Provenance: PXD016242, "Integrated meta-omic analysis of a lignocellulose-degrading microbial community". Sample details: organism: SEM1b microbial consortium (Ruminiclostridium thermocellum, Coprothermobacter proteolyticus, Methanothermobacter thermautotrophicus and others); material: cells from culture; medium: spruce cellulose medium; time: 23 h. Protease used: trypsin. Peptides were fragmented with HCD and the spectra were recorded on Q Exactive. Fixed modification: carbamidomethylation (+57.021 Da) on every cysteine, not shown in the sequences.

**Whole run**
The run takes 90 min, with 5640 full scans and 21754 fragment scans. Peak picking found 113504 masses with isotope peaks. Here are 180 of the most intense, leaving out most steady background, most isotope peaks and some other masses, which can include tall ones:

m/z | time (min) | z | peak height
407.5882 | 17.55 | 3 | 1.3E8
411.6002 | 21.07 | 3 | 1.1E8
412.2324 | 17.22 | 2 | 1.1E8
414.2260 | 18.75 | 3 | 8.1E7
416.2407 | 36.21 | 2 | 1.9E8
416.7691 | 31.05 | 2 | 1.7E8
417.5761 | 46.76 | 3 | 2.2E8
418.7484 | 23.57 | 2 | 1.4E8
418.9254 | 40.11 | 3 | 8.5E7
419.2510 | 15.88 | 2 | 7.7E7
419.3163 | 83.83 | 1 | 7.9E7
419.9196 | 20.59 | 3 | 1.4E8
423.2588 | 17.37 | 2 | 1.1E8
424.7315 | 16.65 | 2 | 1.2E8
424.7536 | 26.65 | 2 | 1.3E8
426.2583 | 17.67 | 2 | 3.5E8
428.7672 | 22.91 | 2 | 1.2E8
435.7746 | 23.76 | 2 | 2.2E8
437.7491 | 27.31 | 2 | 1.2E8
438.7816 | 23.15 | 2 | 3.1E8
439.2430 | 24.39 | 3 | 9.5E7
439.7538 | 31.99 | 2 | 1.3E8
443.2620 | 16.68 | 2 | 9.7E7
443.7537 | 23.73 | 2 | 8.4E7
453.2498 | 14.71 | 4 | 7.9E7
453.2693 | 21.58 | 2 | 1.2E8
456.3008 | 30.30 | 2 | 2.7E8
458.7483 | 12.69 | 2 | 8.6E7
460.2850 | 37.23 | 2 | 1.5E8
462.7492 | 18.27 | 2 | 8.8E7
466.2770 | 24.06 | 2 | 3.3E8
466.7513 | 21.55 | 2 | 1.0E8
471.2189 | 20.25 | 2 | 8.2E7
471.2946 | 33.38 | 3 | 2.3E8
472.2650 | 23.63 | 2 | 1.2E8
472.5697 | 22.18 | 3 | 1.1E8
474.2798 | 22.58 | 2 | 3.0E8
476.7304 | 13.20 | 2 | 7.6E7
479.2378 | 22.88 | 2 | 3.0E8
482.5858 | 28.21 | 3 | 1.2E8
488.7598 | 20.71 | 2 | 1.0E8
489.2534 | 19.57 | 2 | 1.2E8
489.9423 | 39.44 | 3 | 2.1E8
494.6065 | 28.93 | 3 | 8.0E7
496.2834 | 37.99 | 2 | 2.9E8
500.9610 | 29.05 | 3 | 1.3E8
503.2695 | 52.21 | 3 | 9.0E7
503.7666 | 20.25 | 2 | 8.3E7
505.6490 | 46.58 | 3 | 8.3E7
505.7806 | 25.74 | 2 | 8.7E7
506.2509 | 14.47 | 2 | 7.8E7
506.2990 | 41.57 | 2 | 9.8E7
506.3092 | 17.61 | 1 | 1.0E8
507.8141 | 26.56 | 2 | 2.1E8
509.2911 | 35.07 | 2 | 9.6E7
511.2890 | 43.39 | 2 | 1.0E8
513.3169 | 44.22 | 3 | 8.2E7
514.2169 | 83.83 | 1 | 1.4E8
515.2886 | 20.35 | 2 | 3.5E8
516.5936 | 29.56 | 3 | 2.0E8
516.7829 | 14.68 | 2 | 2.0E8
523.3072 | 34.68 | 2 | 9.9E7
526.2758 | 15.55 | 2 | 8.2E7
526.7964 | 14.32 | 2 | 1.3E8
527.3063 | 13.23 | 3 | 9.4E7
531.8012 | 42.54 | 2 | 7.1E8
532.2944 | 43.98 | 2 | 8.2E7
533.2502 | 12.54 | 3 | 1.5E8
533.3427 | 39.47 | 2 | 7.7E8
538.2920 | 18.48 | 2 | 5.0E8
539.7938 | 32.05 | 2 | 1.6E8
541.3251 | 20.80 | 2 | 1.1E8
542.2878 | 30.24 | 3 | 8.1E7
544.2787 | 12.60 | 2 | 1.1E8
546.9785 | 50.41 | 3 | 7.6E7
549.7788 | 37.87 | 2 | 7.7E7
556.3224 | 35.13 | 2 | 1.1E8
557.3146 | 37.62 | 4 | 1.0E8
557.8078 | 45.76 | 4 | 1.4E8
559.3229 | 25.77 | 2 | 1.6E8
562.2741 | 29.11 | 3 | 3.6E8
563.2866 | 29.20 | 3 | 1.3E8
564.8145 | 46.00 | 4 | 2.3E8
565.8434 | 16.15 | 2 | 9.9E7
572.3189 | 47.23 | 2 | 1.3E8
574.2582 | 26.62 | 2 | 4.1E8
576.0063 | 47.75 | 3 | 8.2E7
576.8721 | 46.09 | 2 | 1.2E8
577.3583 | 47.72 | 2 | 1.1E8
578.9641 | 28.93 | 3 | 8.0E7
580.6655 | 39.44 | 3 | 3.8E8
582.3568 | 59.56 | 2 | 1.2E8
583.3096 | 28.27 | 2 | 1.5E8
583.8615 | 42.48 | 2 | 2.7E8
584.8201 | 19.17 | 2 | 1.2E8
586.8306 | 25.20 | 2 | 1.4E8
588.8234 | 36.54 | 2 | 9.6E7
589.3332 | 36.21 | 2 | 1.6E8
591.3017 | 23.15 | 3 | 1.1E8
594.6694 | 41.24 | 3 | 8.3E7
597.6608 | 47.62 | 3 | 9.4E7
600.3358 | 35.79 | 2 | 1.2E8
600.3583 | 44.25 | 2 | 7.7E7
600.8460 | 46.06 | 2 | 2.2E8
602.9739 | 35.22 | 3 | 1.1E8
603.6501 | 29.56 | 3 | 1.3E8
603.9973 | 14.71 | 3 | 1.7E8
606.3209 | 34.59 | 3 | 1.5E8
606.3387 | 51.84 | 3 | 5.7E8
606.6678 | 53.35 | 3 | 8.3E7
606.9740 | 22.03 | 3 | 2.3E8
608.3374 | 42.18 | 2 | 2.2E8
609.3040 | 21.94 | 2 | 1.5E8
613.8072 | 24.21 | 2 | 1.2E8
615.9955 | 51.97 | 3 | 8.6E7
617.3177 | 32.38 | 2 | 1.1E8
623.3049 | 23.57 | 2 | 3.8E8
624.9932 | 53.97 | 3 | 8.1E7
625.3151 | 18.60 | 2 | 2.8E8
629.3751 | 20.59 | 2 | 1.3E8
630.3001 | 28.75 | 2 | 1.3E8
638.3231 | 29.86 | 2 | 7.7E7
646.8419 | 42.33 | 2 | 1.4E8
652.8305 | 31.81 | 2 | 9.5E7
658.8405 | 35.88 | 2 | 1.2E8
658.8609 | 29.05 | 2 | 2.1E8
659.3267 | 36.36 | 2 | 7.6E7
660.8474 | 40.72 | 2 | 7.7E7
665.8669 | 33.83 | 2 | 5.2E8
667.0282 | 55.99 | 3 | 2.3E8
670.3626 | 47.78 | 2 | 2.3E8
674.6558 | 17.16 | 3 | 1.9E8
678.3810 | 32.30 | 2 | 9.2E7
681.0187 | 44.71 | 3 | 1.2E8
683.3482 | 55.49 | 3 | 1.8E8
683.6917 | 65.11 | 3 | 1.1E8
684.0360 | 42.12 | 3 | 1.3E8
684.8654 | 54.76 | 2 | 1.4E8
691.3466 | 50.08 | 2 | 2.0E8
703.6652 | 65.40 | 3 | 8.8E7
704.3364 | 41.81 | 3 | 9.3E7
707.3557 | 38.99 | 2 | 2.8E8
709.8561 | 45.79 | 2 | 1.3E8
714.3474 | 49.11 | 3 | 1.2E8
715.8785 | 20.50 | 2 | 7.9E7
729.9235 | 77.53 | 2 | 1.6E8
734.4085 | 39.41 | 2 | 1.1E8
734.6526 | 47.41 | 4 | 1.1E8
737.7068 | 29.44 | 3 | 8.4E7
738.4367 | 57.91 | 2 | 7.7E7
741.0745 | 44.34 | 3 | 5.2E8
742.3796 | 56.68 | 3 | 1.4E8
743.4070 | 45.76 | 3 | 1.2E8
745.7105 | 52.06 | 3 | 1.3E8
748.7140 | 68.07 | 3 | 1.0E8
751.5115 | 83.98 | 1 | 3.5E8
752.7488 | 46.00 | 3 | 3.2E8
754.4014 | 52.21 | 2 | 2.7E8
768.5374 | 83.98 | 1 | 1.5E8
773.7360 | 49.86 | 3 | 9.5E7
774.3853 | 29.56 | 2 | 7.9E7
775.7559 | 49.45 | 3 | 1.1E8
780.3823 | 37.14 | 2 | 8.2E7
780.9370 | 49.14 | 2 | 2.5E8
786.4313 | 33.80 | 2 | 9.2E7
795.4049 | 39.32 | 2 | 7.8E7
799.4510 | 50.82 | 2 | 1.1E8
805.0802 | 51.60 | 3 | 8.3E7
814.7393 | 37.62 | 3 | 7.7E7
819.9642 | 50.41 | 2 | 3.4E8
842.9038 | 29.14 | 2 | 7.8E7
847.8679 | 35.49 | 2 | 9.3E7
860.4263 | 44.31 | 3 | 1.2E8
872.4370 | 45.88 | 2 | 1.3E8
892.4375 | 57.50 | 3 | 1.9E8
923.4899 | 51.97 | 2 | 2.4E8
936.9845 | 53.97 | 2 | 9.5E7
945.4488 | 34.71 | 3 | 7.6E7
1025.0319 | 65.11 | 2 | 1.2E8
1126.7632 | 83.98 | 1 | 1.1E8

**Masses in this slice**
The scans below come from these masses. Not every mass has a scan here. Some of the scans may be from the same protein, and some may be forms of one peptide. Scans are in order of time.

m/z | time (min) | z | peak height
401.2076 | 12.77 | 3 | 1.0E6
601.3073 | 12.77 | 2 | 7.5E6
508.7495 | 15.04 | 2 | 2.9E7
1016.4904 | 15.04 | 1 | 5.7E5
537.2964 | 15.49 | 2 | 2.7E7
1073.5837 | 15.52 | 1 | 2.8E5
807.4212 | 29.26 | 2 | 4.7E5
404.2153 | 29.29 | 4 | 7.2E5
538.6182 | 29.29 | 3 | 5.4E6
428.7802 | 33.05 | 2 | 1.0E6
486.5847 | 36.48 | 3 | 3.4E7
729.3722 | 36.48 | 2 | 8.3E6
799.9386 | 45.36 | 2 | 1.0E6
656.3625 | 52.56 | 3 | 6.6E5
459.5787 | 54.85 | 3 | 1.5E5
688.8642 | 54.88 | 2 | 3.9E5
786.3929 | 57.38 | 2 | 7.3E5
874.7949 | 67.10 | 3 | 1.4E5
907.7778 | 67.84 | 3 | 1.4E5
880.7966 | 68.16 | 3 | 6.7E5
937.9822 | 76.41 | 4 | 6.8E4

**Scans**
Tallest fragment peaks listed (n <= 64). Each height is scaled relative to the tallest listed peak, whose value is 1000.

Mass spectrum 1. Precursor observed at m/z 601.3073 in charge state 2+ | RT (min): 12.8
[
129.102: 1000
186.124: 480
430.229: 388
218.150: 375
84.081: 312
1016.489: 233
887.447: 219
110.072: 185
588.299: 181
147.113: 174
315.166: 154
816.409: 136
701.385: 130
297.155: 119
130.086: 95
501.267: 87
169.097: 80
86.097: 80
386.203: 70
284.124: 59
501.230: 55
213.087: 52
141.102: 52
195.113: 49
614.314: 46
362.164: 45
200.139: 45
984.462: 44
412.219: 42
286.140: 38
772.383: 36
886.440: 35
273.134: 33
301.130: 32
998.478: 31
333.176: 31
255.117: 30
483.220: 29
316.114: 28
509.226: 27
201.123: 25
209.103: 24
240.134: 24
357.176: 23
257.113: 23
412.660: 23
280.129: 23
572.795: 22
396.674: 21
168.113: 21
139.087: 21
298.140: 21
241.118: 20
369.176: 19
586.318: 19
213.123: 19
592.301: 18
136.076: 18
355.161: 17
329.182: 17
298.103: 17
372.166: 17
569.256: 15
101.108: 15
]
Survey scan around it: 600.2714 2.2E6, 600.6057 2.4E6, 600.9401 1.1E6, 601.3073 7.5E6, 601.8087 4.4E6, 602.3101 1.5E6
Proposed sequence: GKEADISAPDAK - very high, 99%
Source protein: Acetate kinase (ackA, O52594, Acetivibrio thermocellus)
Peaks accounted for:
[
129.102: 1000 = y1-H2O
186.124: 480 = b2
430.229: 388 = y4
218.150: 375 = y2
84.081: 312 = imm. K-NH3
1016.489: 233 = y10
887.447: 219 = y9
110.072: 185 = none
588.299: 181 = y6
147.113: 174 = y1
315.166: 154 = b3
816.409: 136 = y8
701.385: 130 = y7
297.155: 119 = b3-H2O
130.086: 95 = y1-NH3
501.267: 87 = y5
169.097: 80 = b2-NH3
86.097: 80 = imm. L/I
386.203: 70 = b4
284.124: 59 = int APD
501.230: 55 = b5
213.087: 52 = int PD
141.102: 52 = none
195.113: 49 = none
614.314: 46 = b6
362.164: 45 = none
200.139: 45 = y2-H2O
984.462: 44 = b10
412.219: 42 = y4-H2O
286.140: 38 = y6-NH3²⁺
772.383: 36 = b8
886.440: 35 = none
273.134: 33 = none
301.130: 32 = none
998.478: 31 = y10-H2O
333.176: 31 = y3
255.117: 30 = none
483.220: 29 = b5-H2O
316.114: 28 = int EAD
509.226: 27 = none
201.123: 25 = y2-NH3
209.103: 24 = none
240.134: 24 = none
357.176: 23 = none
257.113: 23 = none
412.660: 23 = none
280.129: 23 = none
572.795: 22 = y11²⁺
396.674: 21 = none
168.113: 21 = b2-H2O
139.087: 21 = none
298.140: 21 = b3-NH3
241.118: 20 = none
369.176: 19 = b4-NH3
586.318: 19 = a6
213.123: 19 = none
592.301: 18 = p-H2O²⁺
136.076: 18 = none
355.161: 17 = int APDA
329.182: 17 = int KEA
298.103: 17 = int EAD-H2O
372.166: 17 = none
569.256: 15 = none
101.108: 15 = imm. K
]

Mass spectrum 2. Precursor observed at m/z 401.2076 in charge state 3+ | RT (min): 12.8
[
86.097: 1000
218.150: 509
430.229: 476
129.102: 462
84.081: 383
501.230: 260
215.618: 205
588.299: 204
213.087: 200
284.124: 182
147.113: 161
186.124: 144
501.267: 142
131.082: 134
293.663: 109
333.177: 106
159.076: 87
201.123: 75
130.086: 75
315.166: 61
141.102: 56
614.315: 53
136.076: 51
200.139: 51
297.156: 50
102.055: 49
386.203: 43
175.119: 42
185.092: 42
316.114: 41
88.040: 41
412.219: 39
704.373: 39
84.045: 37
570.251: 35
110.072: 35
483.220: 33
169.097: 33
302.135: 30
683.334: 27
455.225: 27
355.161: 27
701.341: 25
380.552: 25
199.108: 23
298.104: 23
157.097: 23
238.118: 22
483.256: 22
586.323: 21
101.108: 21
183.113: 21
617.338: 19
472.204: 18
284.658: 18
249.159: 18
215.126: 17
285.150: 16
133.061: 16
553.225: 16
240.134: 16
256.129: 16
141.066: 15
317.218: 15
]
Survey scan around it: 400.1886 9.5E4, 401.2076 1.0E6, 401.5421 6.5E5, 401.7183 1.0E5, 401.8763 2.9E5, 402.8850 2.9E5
The same neutral mass as scan 1, in a different charge state and at about the same time. Recurring here: scan 1's b5, b6, y1, y2, y3, y4, y5 and y6.
Proposed sequence: GKEADISAPDAK - very high, 99%
Source protein: Acetate kinase (ackA, O52594, Acetivibrio thermocellus)
Peaks accounted for:
[
86.097: 1000 = imm. L/I
218.150: 509 = y2
430.229: 476 = y4
129.102: 462 = y1-H2O
84.081: 383 = imm. K-NH3
501.230: 260 = b5
215.618: 205 = y4²⁺
588.299: 204 = y6
213.087: 200 = int PD
284.124: 182 = int APD
147.113: 161 = y1
186.124: 144 = b2
501.267: 142 = y5
131.082: 134 = int SA-CO
293.663: 109 = none
333.177: 106 = y3
159.076: 87 = int SA
201.123: 75 = y2-NH3
130.086: 75 = y1-NH3
315.166: 61 = b3
141.102: 56 = none
614.315: 53 = b6
136.076: 51 = none
200.139: 51 = y2-H2O
297.156: 50 = b3-H2O
102.055: 49 = imm. E
386.203: 43 = b4
175.119: 42 = none
185.092: 42 = b4-NH3²⁺
316.114: 41 = int EAD
88.040: 41 = imm. D
412.219: 39 = y4-H2O
704.373: 39 = none
84.045: 37 = imm. E-H2O
570.251: 35 = none
110.072: 35 = none
483.220: 33 = b5-H2O
169.097: 33 = b2-NH3
302.135: 30 = none
683.334: 27 = b7-H2O
455.225: 27 = none
355.161: 27 = int APDA
701.341: 25 = b7
380.552: 25 = none
199.108: 23 = none
298.104: 23 = int EAD-H2O
157.097: 23 = none
238.118: 22 = int SAP-H2O
483.256: 22 = y5-H2O
586.323: 21 = a6
101.108: 21 = imm. K
183.113: 21 = none
617.338: 19 = none
472.204: 18 = none
284.658: 18 = none
249.159: 18 = none
215.126: 17 = none
285.150: 16 = none
133.061: 16 = none
553.225: 16 = none
240.134: 16 = none
256.129: 16 = int SAP
141.066: 15 = int SA-H2O
317.218: 15 = none
]

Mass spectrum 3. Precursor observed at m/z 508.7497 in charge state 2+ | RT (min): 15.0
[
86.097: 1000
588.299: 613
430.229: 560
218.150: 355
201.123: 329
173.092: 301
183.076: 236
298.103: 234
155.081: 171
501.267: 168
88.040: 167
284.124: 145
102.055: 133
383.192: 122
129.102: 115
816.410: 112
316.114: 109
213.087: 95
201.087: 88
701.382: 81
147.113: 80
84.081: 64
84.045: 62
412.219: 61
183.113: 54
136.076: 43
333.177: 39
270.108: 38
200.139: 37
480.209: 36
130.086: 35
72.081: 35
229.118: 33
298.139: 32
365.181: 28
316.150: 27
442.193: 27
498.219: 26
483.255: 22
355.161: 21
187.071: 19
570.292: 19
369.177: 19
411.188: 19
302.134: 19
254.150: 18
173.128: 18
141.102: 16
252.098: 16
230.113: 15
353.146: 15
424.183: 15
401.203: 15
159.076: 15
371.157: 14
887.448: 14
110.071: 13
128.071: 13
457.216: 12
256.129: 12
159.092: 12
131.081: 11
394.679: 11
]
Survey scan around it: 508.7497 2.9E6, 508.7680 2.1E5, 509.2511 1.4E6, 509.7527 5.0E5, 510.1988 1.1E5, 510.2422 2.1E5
Relative to scan 1, the neutral mass is about 185.12 Da lighter. Recurring here: scan 1's y2, y3, y4, y5, y6, y7, y8 and y9. Shifted by that mass: that scan's b4 to 201.09 (b2 here), b5 to 316.11 (b3 here).
Proposed sequence: EADISAPDAK - very high, 99%
Source protein: Acetate kinase (ackA, O52594, Acetivibrio thermocellus)
Peaks accounted for:
[
86.097: 1000 = imm. L/I
588.299: 613 = y6
430.229: 560 = y4
218.150: 355 = y2
201.123: 329 = y2-NH3
173.092: 301 = a2
183.076: 236 = b2-H2O
298.103: 234 = b3-H2O
155.081: 171 = none
501.267: 168 = y5
88.040: 167 = imm. D
284.124: 145 = int APD
102.055: 133 = a1
383.192: 122 = none
129.102: 115 = y1-H2O
816.410: 112 = y8
316.114: 109 = b3
213.087: 95 = int PD
201.087: 88 = b2
701.382: 81 = y7
147.113: 80 = y1
84.081: 64 = imm. K-NH3
84.045: 62 = imm. E-H2O
412.219: 61 = y4-H2O
183.113: 54 = none
136.076: 43 = none
333.177: 39 = y3
270.108: 38 = none
200.139: 37 = y2-H2O
480.209: 36 = none
130.086: 35 = y1-NH3
72.081: 35 = none
229.118: 33 = int DI
298.139: 32 = none
365.181: 28 = none
316.150: 27 = y3-NH3
442.193: 27 = none
498.219: 26 = b5-H2O
483.255: 22 = y5-H2O
355.161: 21 = int APDA
187.071: 19 = int AD
570.292: 19 = y6-H2O
369.177: 19 = none
411.188: 19 = b4-H2O
302.134: 19 = none
254.150: 18 = none
173.128: 18 = none
141.102: 16 = none
252.098: 16 = none
230.113: 15 = none
353.146: 15 = none
424.183: 15 = none
401.203: 15 = none
159.076: 15 = int SA
371.157: 14 = int SAPD
887.448: 14 = y9
110.071: 13 = none
128.071: 13 = none
457.216: 12 = none
256.129: 12 = int SAP
159.092: 12 = none
131.081: 11 = int SA-CO
394.679: 11 = none
]

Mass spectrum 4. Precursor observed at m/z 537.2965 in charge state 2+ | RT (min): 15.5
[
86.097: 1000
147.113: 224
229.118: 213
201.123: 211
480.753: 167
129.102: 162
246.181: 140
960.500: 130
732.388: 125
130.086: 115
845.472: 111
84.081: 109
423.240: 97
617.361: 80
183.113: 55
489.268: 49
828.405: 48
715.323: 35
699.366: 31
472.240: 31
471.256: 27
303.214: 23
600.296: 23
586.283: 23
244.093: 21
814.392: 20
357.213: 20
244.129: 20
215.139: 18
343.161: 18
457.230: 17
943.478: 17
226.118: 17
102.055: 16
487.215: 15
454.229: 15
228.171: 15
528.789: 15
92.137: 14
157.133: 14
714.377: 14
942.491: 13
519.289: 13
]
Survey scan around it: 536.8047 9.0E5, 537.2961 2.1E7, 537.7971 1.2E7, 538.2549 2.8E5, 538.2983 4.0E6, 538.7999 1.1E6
Proposed sequence: IDLDKNEVK - very high, 99%
Source protein: Acetate kinase (ackA, O52594, Acetivibrio thermocellus)
Peaks accounted for:
[
86.097: 1000 = imm. L/I
147.113: 224 = y1
229.118: 213 = b2
201.123: 211 = a2
480.753: 167 = y8²⁺
129.102: 162 = y1-H2O
246.181: 140 = y2
960.500: 130 = y8
732.388: 125 = y6
130.086: 115 = y1-NH3
845.472: 111 = y7
84.081: 109 = imm. K-NH3
423.240: 97 = y7²⁺
617.361: 80 = y5
183.113: 55 = none
489.268: 49 = y4
828.405: 48 = b7
715.323: 35 = none
699.366: 31 = b6
472.240: 31 = y4-NH3
471.256: 27 = y4-H2O
303.214: 23 = none
600.296: 23 = none
586.283: 23 = none
244.093: 21 = int NE
814.392: 20 = none
357.213: 20 = y3-H2O
244.129: 20 = int DK
215.139: 18 = none
343.161: 18 = int NEV
457.230: 17 = b4
943.478: 17 = y8-NH3
226.118: 17 = none
102.055: 16 = imm. E
487.215: 15 = int DKNE
454.229: 15 = none
228.171: 15 = y2-H2O
528.789: 15 = none
92.137: 14 = none
157.133: 14 = none
714.377: 14 = y6-H2O
942.491: 13 = y8-H2O
519.289: 13 = none
]

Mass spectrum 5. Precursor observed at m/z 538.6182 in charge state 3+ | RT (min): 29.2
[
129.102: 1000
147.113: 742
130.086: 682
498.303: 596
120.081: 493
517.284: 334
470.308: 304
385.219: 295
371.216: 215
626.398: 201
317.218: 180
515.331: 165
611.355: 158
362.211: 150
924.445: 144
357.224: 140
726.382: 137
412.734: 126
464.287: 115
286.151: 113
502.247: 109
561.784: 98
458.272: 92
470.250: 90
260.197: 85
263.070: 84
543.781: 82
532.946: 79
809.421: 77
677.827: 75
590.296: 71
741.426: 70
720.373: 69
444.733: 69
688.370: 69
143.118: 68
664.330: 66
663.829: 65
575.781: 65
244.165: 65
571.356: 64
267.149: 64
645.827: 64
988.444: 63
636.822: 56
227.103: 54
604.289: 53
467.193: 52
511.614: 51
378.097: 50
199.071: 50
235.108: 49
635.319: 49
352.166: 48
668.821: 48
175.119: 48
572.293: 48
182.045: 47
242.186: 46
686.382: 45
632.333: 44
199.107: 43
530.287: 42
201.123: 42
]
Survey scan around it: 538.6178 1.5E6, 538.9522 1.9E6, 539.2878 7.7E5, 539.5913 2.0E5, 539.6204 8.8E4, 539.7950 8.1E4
Proposed sequence: REVLKDM[Oxidation]DFFGIK - very high, 99%
Source protein: Acetate kinase (ackA, O52594, Acetivibrio thermocellus)
Peaks accounted for:
[
129.102: 1000 = y1-H2O
147.113: 742 = y1
130.086: 682 = y1-NH3
498.303: 596 = b4
120.081: 493 = imm. F
517.284: 334 = p-CH4SO³⁺
470.308: 304 = a4
385.219: 295 = b3
371.216: 215 = b6²⁺
626.398: 201 = b5
317.218: 180 = y3
515.331: 165 = none
611.355: 158 = y5
362.211: 150 = b6-H2O²⁺
924.445: 144 = y8-CH4SO
357.224: 140 = a3
726.382: 137 = y6
412.734: 126 = none
464.287: 115 = y4
286.151: 113 = b2
502.247: 109 = b8²⁺
561.784: 98 = none
458.272: 92 = none
470.250: 90 = none
260.197: 85 = y2
263.070: 84 = int DM[Oxidation]
543.781: 82 = none
532.946: 79 = p-NH3³⁺
809.421: 77 = y7-CH4SO
677.827: 75 = b11²⁺
590.296: 71 = none
741.426: 70 = b6
720.373: 69 = none
444.733: 69 = b7²⁺
688.370: 69 = none
143.118: 68 = none
664.330: 66 = none
663.829: 65 = none
575.781: 65 = b9²⁺
244.165: 65 = none
571.356: 64 = none
267.149: 64 = none
645.827: 64 = none
988.444: 63 = y8
636.822: 56 = none
227.103: 54 = none
604.289: 53 = none
467.193: 52 = int DFFG
511.614: 51 = none
378.097: 50 = int DM[Oxidation]D
199.071: 50 = none
235.108: 49 = none
635.319: 49 = none
352.166: 48 = int FFG
668.821: 48 = b11-H2O²⁺
175.119: 48 = none
572.293: 48 = none
182.045: 47 = none
242.186: 46 = y2-H2O
686.382: 45 = none
632.333: 44 = none
199.107: 43 = none
530.287: 42 = none
201.123: 42 = none
]

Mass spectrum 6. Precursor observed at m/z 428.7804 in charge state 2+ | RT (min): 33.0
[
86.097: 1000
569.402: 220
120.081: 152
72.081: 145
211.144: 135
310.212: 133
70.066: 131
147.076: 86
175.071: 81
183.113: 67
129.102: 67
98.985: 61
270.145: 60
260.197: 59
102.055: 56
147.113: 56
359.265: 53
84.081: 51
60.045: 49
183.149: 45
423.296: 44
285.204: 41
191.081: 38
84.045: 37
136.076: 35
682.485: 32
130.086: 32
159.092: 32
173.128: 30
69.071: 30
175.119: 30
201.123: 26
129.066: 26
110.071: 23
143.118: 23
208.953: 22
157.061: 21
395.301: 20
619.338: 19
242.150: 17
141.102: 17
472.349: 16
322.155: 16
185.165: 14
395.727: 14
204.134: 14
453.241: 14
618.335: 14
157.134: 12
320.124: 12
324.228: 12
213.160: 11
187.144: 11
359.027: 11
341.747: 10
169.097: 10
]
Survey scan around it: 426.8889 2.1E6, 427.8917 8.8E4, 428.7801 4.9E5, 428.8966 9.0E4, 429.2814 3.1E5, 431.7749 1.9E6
Proposed sequence: SSIPLVLK - very high, 99%
Source protein: tRNA(Met) cytidine acetate ligase (tmcAL, A3DF04, Acetivibrio thermocellus)
Peaks accounted for:
[
86.097: 1000 = imm. L/I
569.402: 220 = y5
120.081: 152 = none
72.081: 145 = imm. V
211.144: 135 = int IP
310.212: 133 = int PLV
70.066: 131 = imm. P
147.076: 86 = a2
175.071: 81 = b2
183.113: 67 = int SI-H2O
129.102: 67 = y1-H2O
98.985: 61 = none
270.145: 60 = b3-H2O
260.197: 59 = y2
102.055: 56 = none
147.113: 56 = y1
359.265: 53 = y3
84.081: 51 = imm. K-NH3
60.045: 49 = a1
183.149: 45 = int IP-CO
423.296: 44 = int IPLV
285.204: 41 = y5²⁺
191.081: 38 = none
84.045: 37 = none
136.076: 35 = none
682.485: 32 = y6
130.086: 32 = y1-NH3
159.092: 32 = none
173.128: 30 = int SI-CO
69.071: 30 = none
175.119: 30 = none
201.123: 26 = int SI
129.066: 26 = none
110.071: 23 = none
143.118: 23 = none
208.953: 22 = none
157.061: 21 = b2-H2O
395.301: 20 = none
619.338: 19 = none
242.150: 17 = none
141.102: 17 = none
472.349: 16 = y4
322.155: 16 = none
185.165: 14 = int LV-CO
395.727: 14 = none
204.134: 14 = none
453.241: 14 = none
618.335: 14 = none
157.134: 12 = none
320.124: 12 = none
324.228: 12 = int IPL
213.160: 11 = int LV
187.144: 11 = none
359.027: 11 = none
341.747: 10 = y6²⁺
169.097: 10 = none
]

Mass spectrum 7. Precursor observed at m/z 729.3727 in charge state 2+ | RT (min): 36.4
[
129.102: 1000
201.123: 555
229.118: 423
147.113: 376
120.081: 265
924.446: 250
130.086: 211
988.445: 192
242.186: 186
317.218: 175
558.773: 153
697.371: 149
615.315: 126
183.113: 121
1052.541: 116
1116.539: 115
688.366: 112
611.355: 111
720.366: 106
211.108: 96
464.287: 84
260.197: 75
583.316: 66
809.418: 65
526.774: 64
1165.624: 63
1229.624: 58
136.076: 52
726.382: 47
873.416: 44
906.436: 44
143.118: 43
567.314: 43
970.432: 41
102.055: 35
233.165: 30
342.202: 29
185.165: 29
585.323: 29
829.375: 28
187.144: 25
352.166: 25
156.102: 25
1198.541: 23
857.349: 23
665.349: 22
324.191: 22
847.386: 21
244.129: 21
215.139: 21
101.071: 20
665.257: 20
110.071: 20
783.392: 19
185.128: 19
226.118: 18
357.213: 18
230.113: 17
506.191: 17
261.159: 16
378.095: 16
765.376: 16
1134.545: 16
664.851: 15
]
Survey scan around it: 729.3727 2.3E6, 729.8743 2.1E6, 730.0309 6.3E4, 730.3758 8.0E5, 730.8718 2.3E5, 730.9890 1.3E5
Compared with scan 5, this peptide measures about 156.10 Da lighter. Shared peaks include scan 5's y1, y2, y3, y4, y5, y6 and y8. Shifted by that mass: scan 5's b3 to 229.12 (b2 here), b4 to 342.20 (b3 here), b6 to 585.32 (b5 here).
Proposed sequence: EVLKDM[Oxidation]DFFGIK - very high, 99%
Source protein: Acetate kinase (ackA, O52594, Acetivibrio thermocellus)
Peaks accounted for:
[
129.102: 1000 = y1-H2O
201.123: 555 = a2
229.118: 423 = b2
147.113: 376 = y1
120.081: 265 = imm. F
924.446: 250 = y8-CH4SO
130.086: 211 = y1-NH3
988.445: 192 = y8
242.186: 186 = y2-H2O
317.218: 175 = y3
558.773: 153 = y9²⁺
697.371: 149 = p-CH4SO²⁺
615.315: 126 = y10²⁺
183.113: 121 = none
1052.541: 116 = y9-CH4SO
1116.539: 115 = y9
688.366: 112 = none
611.355: 111 = y5
720.366: 106 = p-H2O²⁺
211.108: 96 = b2-H2O
464.287: 84 = y4
260.197: 75 = y2
583.316: 66 = y10-CH4SO²⁺
809.418: 65 = y7-CH4SO
526.774: 64 = y9-CH4SO²⁺
1165.624: 63 = y10-CH4SO
1229.624: 58 = y10
136.076: 52 = none
726.382: 47 = y6
873.416: 44 = y7
906.436: 44 = none
143.118: 43 = none
567.314: 43 = b5-H2O
970.432: 41 = y8-H2O
102.055: 35 = a1
233.165: 30 = none
342.202: 29 = b3
185.165: 29 = none
585.323: 29 = b5
829.375: 28 = b7-H2O
187.144: 25 = none
352.166: 25 = int FFG
156.102: 25 = none
1198.541: 23 = b10
857.349: 23 = none
665.349: 22 = y11²⁺ 13C
324.191: 22 = b3-H2O
847.386: 21 = b7
244.129: 21 = int KD
215.139: 21 = none
101.071: 20 = none
665.257: 20 = none
110.071: 20 = none
783.392: 19 = b7-CH4SO
185.128: 19 = none
226.118: 18 = none
357.213: 18 = int LKD
230.113: 17 = none
506.191: 17 = int KDM[Oxidation]D
261.159: 16 = none
378.095: 16 = int DM[Oxidation]D
765.376: 16 = none
1134.545: 16 = b10-CH4SO
664.851: 15 = y11²⁺
]

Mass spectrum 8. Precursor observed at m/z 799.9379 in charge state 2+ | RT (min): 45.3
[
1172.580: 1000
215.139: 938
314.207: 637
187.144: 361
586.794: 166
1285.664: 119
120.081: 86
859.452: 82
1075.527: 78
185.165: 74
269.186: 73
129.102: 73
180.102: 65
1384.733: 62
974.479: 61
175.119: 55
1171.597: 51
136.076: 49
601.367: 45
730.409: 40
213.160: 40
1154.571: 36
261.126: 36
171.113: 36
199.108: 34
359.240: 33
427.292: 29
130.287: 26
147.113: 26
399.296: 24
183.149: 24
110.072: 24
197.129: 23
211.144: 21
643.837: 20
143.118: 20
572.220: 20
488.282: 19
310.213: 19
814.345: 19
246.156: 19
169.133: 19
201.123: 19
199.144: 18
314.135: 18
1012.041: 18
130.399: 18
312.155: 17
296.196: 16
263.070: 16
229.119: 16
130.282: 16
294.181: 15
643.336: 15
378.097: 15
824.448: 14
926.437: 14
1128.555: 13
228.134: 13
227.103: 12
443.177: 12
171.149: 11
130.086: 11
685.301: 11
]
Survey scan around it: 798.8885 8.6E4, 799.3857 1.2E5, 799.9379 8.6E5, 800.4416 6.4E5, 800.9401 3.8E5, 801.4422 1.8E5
Proposed sequence: TLVIPTN[Deamidated]EELEIAR - very high, 99%
Source protein: Acetate kinase (ackA, O52594, Acetivibrio thermocellus)
Peaks accounted for:
[
1172.580: 1000 = y10
215.139: 938 = b2
314.207: 637 = b3
187.144: 361 = a2
586.794: 166 = y10²⁺
1285.664: 119 = y11
120.081: 86 = none
859.452: 82 = y7
1075.527: 78 = y9
185.165: 74 = int LV-CO
269.186: 73 = none
129.102: 73 = none
180.102: 65 = none
1384.733: 62 = y12
974.479: 61 = y8
175.119: 55 = y1
1171.597: 51 = none
136.076: 49 = none
601.367: 45 = y5
730.409: 40 = y6
213.160: 40 = int LV
1154.571: 36 = y10-H2O
261.126: 36 = none
171.113: 36 = int PT-CO
199.108: 34 = int PT
359.240: 33 = y3
427.292: 29 = b4
130.287: 26 = none
147.113: 26 = none
399.296: 24 = a4
183.149: 24 = int IP-CO
110.072: 24 = none
197.129: 23 = b2-H2O
211.144: 21 = int IP
643.837: 20 = y11²⁺ 13C
143.118: 20 = none
572.220: 20 = int PTN[Deamidated]EE
488.282: 19 = y4
310.213: 19 = int VIP
814.345: 19 = none
246.156: 19 = y2
169.133: 19 = none
201.123: 19 = none
199.144: 18 = none
314.135: 18 = int PTN[Deamidated]
1012.041: 18 = none
130.399: 18 = none
312.155: 17 = none
296.196: 16 = b3-H2O
263.070: 16 = none
229.119: 16 = none
130.282: 16 = none
294.181: 15 = none
643.336: 15 = y11²⁺
378.097: 15 = none
824.448: 14 = none
926.437: 14 = none
1128.555: 13 = none
228.134: 13 = none
227.103: 12 = none
443.177: 12 = int PTN[Deamidated]E
171.149: 11 = none
130.086: 11 = none
685.301: 11 = int PTN[Deamidated]EEL
]

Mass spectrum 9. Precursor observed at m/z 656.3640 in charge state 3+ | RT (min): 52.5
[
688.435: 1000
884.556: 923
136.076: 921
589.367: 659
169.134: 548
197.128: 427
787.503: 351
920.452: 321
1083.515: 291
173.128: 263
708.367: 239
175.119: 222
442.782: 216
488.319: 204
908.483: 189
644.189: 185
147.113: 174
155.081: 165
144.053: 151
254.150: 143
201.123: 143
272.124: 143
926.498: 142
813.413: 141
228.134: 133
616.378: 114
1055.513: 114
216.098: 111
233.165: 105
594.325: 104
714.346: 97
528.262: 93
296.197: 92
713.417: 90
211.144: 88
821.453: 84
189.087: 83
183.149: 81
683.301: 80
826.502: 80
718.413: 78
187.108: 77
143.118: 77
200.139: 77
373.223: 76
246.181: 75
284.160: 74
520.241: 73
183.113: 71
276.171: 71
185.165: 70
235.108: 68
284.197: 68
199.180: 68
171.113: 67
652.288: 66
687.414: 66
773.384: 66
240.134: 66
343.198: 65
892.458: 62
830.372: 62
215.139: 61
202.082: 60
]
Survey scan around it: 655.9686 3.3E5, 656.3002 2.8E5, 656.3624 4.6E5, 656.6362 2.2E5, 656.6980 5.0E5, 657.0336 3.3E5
Proposed sequence: GPVFKEDFYPVVTSLIR - very high, 99%
Source protein: tRNA(Met) cytidine acetate ligase (tmcAL, A3DF04, Acetivibrio thermocellus)
Peaks accounted for:
[
688.435: 1000 = y6
884.556: 923 = y8
136.076: 921 = imm. Y
589.367: 659 = y5
169.134: 548 = int PV-CO
197.128: 427 = int PV
787.503: 351 = y7
920.452: 321 = b8
1083.515: 291 = b9
173.128: 263 = int VT-CO
708.367: 239 = none
175.119: 222 = y1
442.782: 216 = y8²⁺
488.319: 204 = y4
908.483: 189 = none
644.189: 185 = none
147.113: 174 = none
155.081: 165 = b2
144.053: 151 = none
254.150: 143 = b3
201.123: 143 = int VT
272.124: 143 = none
926.498: 142 = none
813.413: 141 = none
228.134: 133 = none
616.378: 114 = none
1055.513: 114 = a9
216.098: 111 = none
233.165: 105 = none
594.325: 104 = none
714.346: 97 = none
528.262: 93 = none
296.197: 92 = int PVV
713.417: 90 = none
211.144: 88 = none
821.453: 84 = none
189.087: 83 = int TS
183.149: 81 = none
683.301: 80 = none
826.502: 80 = none
718.413: 78 = none
187.108: 77 = none
143.118: 77 = none
200.139: 77 = none
373.223: 76 = none
246.181: 75 = none
284.160: 74 = none
520.241: 73 = int FKED
183.113: 71 = int VT-H2O
276.171: 71 = int FK
185.165: 70 = none
235.108: 68 = none
284.197: 68 = none
199.180: 68 = none
171.113: 67 = none
652.288: 66 = none
687.414: 66 = none
773.384: 66 = b7
240.134: 66 = none
343.198: 65 = none
892.458: 62 = a8
830.372: 62 = none
215.139: 61 = none
202.082: 60 = none
]

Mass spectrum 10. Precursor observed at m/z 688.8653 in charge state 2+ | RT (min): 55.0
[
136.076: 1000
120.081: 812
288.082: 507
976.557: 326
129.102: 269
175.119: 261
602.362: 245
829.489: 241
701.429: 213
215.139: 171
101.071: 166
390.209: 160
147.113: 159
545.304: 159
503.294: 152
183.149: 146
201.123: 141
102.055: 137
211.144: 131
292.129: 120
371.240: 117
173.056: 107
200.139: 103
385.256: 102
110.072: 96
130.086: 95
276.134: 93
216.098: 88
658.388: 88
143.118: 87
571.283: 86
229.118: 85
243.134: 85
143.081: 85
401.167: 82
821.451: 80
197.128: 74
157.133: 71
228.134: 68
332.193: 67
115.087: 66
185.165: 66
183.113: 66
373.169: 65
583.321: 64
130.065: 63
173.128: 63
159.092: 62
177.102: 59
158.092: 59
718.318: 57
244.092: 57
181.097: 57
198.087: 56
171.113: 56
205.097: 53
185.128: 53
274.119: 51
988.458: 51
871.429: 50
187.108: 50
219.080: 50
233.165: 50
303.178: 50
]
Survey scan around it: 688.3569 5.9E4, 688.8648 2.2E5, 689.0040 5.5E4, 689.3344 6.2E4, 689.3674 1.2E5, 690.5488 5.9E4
Proposed sequence: DGDIFQVVLSQR - very high, 99%
Source protein: Anthranilate synthase component 1 (trpE, A3DDT0, Acetivibrio thermocellus)
Peaks accounted for:
[
136.076: 1000 = none
120.081: 812 = imm. F
288.082: 507 = b3
976.557: 326 = y8
129.102: 269 = none
175.119: 261 = y1
602.362: 245 = y5
829.489: 241 = y7
701.429: 213 = y6
215.139: 171 = none
101.071: 166 = imm. Q
390.209: 160 = y3
147.113: 159 = none
545.304: 159 = none
503.294: 152 = y4
183.149: 146 = none
201.123: 141 = none
102.055: 137 = none
211.144: 131 = none
292.129: 120 = none
371.240: 117 = none
173.056: 107 = b2
200.139: 103 = none
385.256: 102 = none
110.072: 96 = none
130.086: 95 = none
276.134: 93 = none
216.098: 88 = none
658.388: 88 = none
143.118: 87 = none
571.283: 86 = none
229.118: 85 = none
243.134: 85 = none
143.081: 85 = none
401.167: 82 = b4
821.451: 80 = none
197.128: 74 = none
157.133: 71 = none
228.134: 68 = none
332.193: 67 = none
115.087: 66 = none
185.165: 66 = none
183.113: 66 = none
373.169: 65 = a4
583.321: 64 = none
130.065: 63 = none
173.128: 63 = none
159.092: 62 = none
177.102: 59 = none
158.092: 59 = y1-NH3
718.318: 57 = none
244.092: 57 = none
181.097: 57 = none
198.087: 56 = none
171.113: 56 = none
205.097: 53 = none
185.128: 53 = none
274.119: 51 = none
988.458: 51 = none
871.429: 50 = none
187.108: 50 = none
219.080: 50 = none
233.165: 50 = none
303.178: 50 = y2
]

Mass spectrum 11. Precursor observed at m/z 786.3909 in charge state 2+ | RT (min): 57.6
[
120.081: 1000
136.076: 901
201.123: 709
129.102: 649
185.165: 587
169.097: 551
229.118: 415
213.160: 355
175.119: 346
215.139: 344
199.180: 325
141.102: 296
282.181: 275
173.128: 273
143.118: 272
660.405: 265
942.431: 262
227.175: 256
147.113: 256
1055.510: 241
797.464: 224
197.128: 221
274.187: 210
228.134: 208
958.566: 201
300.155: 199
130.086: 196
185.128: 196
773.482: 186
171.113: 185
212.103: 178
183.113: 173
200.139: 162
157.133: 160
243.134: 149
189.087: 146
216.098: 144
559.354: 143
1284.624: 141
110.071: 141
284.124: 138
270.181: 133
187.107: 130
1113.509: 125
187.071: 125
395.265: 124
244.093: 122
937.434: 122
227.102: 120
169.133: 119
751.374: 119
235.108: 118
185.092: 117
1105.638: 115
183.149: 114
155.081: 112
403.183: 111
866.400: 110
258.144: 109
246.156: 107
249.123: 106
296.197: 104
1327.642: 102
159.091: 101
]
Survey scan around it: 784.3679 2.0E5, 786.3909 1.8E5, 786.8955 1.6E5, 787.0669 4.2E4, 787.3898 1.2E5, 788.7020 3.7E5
Proposed sequence: TSVDILFEEFSAGR at M+1 - low, 50%; or another sequence or form - low, 50%
Source protein: tRNA(Met) cytidine acetate ligase (tmcAL, A3DF04, Acetivibrio thermocellus), if the peptide is right
Peaks accounted for:
[
120.081: 1000 = imm. F
136.076: 901 = none
201.123: 709 = none
129.102: 649 = none
185.165: 587 = none
169.097: 551 = none
229.118: 415 = none
213.160: 355 = none
175.119: 346 = y1
215.139: 344 = none
199.180: 325 = none
141.102: 296 = none
282.181: 275 = none
173.128: 273 = none
143.118: 272 = none
660.405: 265 = none
942.431: 262 = y8
227.175: 256 = none
147.113: 256 = none
1055.510: 241 = y9
797.464: 224 = none
197.128: 221 = none
274.187: 210 = none
228.134: 208 = none
958.566: 201 = none
300.155: 199 = none
130.086: 196 = none
185.128: 196 = none
773.482: 186 = none
171.113: 185 = none
212.103: 178 = none
183.113: 173 = none
200.139: 162 = none
157.133: 160 = none
243.134: 149 = none
189.087: 146 = b2
216.098: 144 = none
559.354: 143 = none
1284.624: 141 = none
110.071: 141 = none
284.124: 138 = none
270.181: 133 = none
187.107: 130 = none
1113.509: 125 = none
187.071: 125 = none
395.265: 124 = none
244.093: 122 = none
937.434: 122 = none
227.102: 120 = none
169.133: 119 = none
751.374: 119 = none
235.108: 118 = none
185.092: 117 = none
1105.638: 115 = none
183.149: 114 = none
155.081: 112 = none
403.183: 111 = b4
866.400: 110 = none
258.144: 109 = none
246.156: 107 = none
249.123: 106 = none
296.197: 104 = none
1327.642: 102 = none
159.091: 101 = none
]

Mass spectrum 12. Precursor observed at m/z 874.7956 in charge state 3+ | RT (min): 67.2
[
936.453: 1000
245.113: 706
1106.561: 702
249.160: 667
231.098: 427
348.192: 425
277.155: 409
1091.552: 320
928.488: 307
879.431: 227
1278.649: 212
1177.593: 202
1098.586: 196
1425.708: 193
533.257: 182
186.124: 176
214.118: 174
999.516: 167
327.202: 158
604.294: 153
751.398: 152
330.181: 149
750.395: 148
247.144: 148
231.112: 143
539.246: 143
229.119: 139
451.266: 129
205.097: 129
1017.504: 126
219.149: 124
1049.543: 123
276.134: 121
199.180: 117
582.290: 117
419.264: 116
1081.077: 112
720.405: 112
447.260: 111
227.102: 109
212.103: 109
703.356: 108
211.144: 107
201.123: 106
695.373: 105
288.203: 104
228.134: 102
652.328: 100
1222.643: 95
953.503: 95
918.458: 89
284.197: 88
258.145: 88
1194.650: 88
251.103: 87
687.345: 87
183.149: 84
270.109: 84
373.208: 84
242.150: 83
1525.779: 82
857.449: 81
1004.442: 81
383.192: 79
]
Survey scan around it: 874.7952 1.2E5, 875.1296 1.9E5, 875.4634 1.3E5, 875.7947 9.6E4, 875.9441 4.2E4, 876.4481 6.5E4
Proposed sequence: YIAVLN[Ammonia-loss]GVDAVVFTAGIGENNAYIR - moderate, 70%; or another sequence or form - very low, 30%
Source protein: Acetate kinase (ackA, O52594, Acetivibrio thermocellus), if the peptide is right
Peaks accounted for:
[
936.453: 1000 = y8
245.113: 706 = none
1106.561: 702 = y10
249.160: 667 = a2
231.098: 427 = none
348.192: 425 = b3
277.155: 409 = b2
1091.552: 320 = none
928.488: 307 = b9
879.431: 227 = y7
1278.649: 212 = y12
1177.593: 202 = y11
1098.586: 196 = b11
1425.708: 193 = y13
533.257: 182 = none
186.124: 176 = none
214.118: 174 = none
999.516: 167 = b10
327.202: 158 = none
604.294: 153 = none
751.398: 152 = none
330.181: 149 = b3-H2O
750.395: 148 = y6
247.144: 148 = int VF
231.112: 143 = none
539.246: 143 = none
229.119: 139 = none
451.266: 129 = y3
205.097: 129 = none
1017.504: 126 = none
219.149: 124 = int VF-CO
1049.543: 123 = y9
276.134: 121 = none
199.180: 117 = none
582.290: 117 = none
419.264: 116 = a4
1081.077: 112 = none
720.405: 112 = none
447.260: 111 = b4
227.102: 109 = none
212.103: 109 = none
703.356: 108 = none
211.144: 107 = none
201.123: 106 = none
695.373: 105 = none
288.203: 104 = y2
228.134: 102 = int GIG
652.328: 100 = none
1222.643: 95 = none
953.503: 95 = none
918.458: 89 = none
284.197: 88 = int IAV
258.145: 88 = none
1194.650: 88 = none
251.103: 87 = none
687.345: 87 = none
183.149: 84 = none
270.109: 84 = none
373.208: 84 = none
242.150: 83 = int AGI
1525.779: 82 = none
857.449: 81 = none
1004.442: 81 = none
383.192: 79 = none
]

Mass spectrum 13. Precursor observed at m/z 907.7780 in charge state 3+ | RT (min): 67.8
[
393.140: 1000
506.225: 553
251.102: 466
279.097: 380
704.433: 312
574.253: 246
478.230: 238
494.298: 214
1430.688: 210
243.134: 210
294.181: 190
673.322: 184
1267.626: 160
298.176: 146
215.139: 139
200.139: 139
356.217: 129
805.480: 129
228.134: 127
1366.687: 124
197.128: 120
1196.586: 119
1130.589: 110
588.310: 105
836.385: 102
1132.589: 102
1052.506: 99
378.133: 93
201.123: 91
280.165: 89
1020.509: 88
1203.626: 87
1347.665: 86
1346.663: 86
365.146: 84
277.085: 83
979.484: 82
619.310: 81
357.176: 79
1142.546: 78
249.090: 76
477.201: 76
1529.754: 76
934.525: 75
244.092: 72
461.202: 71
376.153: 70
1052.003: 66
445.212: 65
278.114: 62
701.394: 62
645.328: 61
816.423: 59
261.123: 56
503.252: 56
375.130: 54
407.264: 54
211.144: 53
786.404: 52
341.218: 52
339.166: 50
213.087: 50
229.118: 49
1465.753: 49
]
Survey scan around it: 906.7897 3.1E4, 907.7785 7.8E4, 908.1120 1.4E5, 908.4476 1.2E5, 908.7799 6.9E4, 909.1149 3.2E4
Proposed sequence: DYNIIPVTM[Oxidation]EVYADM[Oxidation]ETPISLFK - very high, 99%
Source protein: Anthranilate synthase component 1 (trpE, A3DDT0, Acetivibrio thermocellus)
Peaks accounted for:
[
393.140: 1000 = b3
506.225: 553 = b4
251.102: 466 = a2
279.097: 380 = b2
704.433: 312 = y6
574.253: 246 = int PVTM[Oxidation]E
478.230: 238 = a4
494.298: 214 = y4
1430.688: 210 = y12
243.134: 210 = none
294.181: 190 = y2
673.322: 184 = int PVTM[Oxidation]EV
1267.626: 160 = y11
298.176: 146 = int PVT
215.139: 139 = none
200.139: 139 = int NI-CO
356.217: 129 = none
805.480: 129 = y7
228.134: 127 = int NI
1366.687: 124 = y12-CH4SO
197.128: 120 = int PV
1196.586: 119 = y10
1130.589: 110 = none
588.310: 105 = none
836.385: 102 = none
1132.589: 102 = y10-CH4SO
1052.506: 99 = y18²⁺ 13C
378.133: 93 = int TM[Oxidation]E
201.123: 91 = int VT
280.165: 89 = int PVT-H2O
1020.509: 88 = none
1203.626: 87 = y11-CH4SO
1347.665: 86 = none
1346.663: 86 = none
365.146: 84 = a3
277.085: 83 = int M[Oxidation]E
979.484: 82 = none
619.310: 81 = b5
357.176: 79 = none
1142.546: 78 = none
249.090: 76 = int TM[Oxidation]
477.201: 76 = int VTM[Oxidation]E
1529.754: 76 = y13
934.525: 75 = y8
244.092: 72 = none
461.202: 71 = none
376.153: 70 = int M[Oxidation]EV
1052.003: 66 = y18²⁺
445.212: 65 = int PVTM[Oxidation]
278.114: 62 = int YN
701.394: 62 = none
645.328: 61 = none
816.423: 59 = none
261.123: 56 = none
503.252: 56 = none
375.130: 54 = b3-H2O
407.264: 54 = y3
211.144: 53 = int IP
786.404: 52 = none
341.218: 52 = int NII
339.166: 50 = none
213.087: 50 = none
229.118: 49 = int EV
1465.753: 49 = y13-CH4SO
]

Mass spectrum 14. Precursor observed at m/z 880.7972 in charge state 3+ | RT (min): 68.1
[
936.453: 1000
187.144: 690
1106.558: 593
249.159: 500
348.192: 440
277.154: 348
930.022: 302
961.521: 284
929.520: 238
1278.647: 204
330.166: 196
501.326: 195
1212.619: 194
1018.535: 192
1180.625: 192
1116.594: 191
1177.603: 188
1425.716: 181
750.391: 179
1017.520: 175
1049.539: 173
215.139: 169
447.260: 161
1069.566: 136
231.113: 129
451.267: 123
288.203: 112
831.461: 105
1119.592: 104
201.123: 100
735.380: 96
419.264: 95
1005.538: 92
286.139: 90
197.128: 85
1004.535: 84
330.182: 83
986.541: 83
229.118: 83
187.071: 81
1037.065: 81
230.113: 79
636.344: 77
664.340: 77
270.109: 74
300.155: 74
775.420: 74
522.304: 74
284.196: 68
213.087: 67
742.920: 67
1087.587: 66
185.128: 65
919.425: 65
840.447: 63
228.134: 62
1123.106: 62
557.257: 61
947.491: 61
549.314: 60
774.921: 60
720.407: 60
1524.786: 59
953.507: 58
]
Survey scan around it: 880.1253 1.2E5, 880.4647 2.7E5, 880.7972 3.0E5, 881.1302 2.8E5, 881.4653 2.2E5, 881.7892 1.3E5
Proposed sequence: YIAVLN[Deamidated]GVDAVVFTAGIGENNAYIR - high, 95%
Source protein: Acetate kinase (ackA, O52594, Acetivibrio thermocellus)
Peaks accounted for:
[
936.453: 1000 = y8
187.144: 690 = none
1106.558: 593 = y10
249.159: 500 = a2
348.192: 440 = b3
277.154: 348 = b2
930.022: 302 = none
961.521: 284 = none
929.520: 238 = none
1278.647: 204 = y12
330.166: 196 = none
501.326: 195 = none
1212.619: 194 = none
1018.535: 192 = none
1180.625: 192 = none
1116.594: 191 = b11
1177.603: 188 = y11
1425.716: 181 = y13
750.391: 179 = y6
1017.520: 175 = b10
1049.539: 173 = y9
215.139: 169 = none
447.260: 161 = b4
1069.566: 136 = none
231.113: 129 = none
451.267: 123 = y3
288.203: 112 = y2
831.461: 105 = b8
1119.592: 104 = none
201.123: 100 = int LN[Deamidated]-CO
735.380: 96 = none
419.264: 95 = a4
1005.538: 92 = none
286.139: 90 = int LN[Deamidated]G
197.128: 85 = none
1004.535: 84 = none
330.182: 83 = b3-H2O
986.541: 83 = none
229.118: 83 = int LN[Deamidated]
187.071: 81 = int DA
1037.065: 81 = none
230.113: 79 = int TAG
636.344: 77 = y5
664.340: 77 = none
270.109: 74 = none
300.155: 74 = int IGE
775.420: 74 = none
522.304: 74 = y4
284.196: 68 = int IAV
213.087: 67 = none
742.920: 67 = none
1087.587: 66 = none
185.128: 65 = int IA
919.425: 65 = y8-NH3
840.447: 63 = none
228.134: 62 = int GIG
1123.106: 62 = none
557.257: 61 = none
947.491: 61 = none
549.314: 60 = none
774.921: 60 = none
720.407: 60 = none
1524.786: 59 = y14
953.507: 58 = none
]

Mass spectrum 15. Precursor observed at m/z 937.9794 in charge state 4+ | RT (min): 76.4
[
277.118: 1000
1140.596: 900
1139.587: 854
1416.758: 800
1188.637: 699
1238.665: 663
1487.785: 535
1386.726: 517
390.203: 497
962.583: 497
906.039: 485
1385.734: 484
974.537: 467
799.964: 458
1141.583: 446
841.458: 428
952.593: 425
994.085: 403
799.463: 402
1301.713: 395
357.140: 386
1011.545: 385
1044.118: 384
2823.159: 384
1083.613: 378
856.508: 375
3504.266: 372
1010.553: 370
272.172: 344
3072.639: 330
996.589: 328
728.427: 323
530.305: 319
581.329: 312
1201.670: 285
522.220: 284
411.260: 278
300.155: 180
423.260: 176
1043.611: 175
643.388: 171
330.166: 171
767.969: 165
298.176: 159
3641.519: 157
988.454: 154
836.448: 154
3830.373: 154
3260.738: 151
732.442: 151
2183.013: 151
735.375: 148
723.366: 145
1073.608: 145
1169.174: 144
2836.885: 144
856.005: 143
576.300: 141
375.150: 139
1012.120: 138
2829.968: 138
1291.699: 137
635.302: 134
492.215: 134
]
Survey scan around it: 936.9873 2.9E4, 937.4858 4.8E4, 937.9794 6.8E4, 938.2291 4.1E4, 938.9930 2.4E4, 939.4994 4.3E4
Proposed sequence: not identified

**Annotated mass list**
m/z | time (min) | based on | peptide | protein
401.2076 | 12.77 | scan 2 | GKEADISAPDAK | ackA
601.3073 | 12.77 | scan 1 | GKEADISAPDAK | ackA
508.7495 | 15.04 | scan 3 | EADISAPDAK | ackA
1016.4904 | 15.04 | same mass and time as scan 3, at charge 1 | EADISAPDAK | ackA
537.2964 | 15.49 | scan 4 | IDLDKNEVK | ackA
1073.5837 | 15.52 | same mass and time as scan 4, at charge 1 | IDLDKNEVK | ackA
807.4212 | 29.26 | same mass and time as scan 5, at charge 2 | REVLKDM[Oxidation]DFFGIK | ackA
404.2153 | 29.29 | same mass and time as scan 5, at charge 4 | REVLKDM[Oxidation]DFFGIK | ackA
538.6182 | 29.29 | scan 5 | REVLKDM[Oxidation]DFFGIK | ackA
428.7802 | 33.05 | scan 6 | SSIPLVLK | tmcAL
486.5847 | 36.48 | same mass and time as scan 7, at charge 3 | EVLKDM[Oxidation]DFFGIK | ackA
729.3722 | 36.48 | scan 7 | EVLKDM[Oxidation]DFFGIK | ackA
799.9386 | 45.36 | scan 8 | TLVIPTN[Deamidated]EELEIAR | ackA
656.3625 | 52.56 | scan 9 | GPVFKEDFYPVVTSLIR | tmcAL
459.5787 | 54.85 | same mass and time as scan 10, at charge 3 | DGDIFQVVLSQR | trpE
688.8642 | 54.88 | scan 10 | DGDIFQVVLSQR | trpE
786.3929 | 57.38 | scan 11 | TSVDILFEEFSAGR at M+1 (only a guess) | tmcAL, if the peptide is right
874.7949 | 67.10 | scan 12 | YIAVLN[Ammonia-loss]GVDAVVFTAGIGENNAYIR (uncertain) | ackA, if the peptide is right
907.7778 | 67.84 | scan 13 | DYNIIPVTM[Oxidation]EVYADM[Oxidation]ETPISLFK | trpE
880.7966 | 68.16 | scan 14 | YIAVLN[Deamidated]GVDAVVFTAGIGENNAYIR | ackA
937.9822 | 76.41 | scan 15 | unlabelled | -

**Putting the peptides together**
- Scans 1, 2, 3, 4, 5, 7, 8 and 14: 7 peptides of Acetate kinase (ackA, O52594, Acetivibrio thermocellus). These scans cover residues 316-374 and 377-390 of its 399 residues. Scan 12 may belong here too.
- Scans 6 and 9: 2 peptides of tRNA(Met) cytidine acetate ligase (tmcAL, A3DF04, Acetivibrio thermocellus). These scans cover residues 247-263 and 359-366 of its 415 residues. Scan 11 may belong here too.
- Scans 10 and 13: 2 peptides of Anthranilate synthase component 1 (trpE, A3DDT0, Acetivibrio thermocellus). These scans cover residues 15-37 and 242-253 of its 494 residues.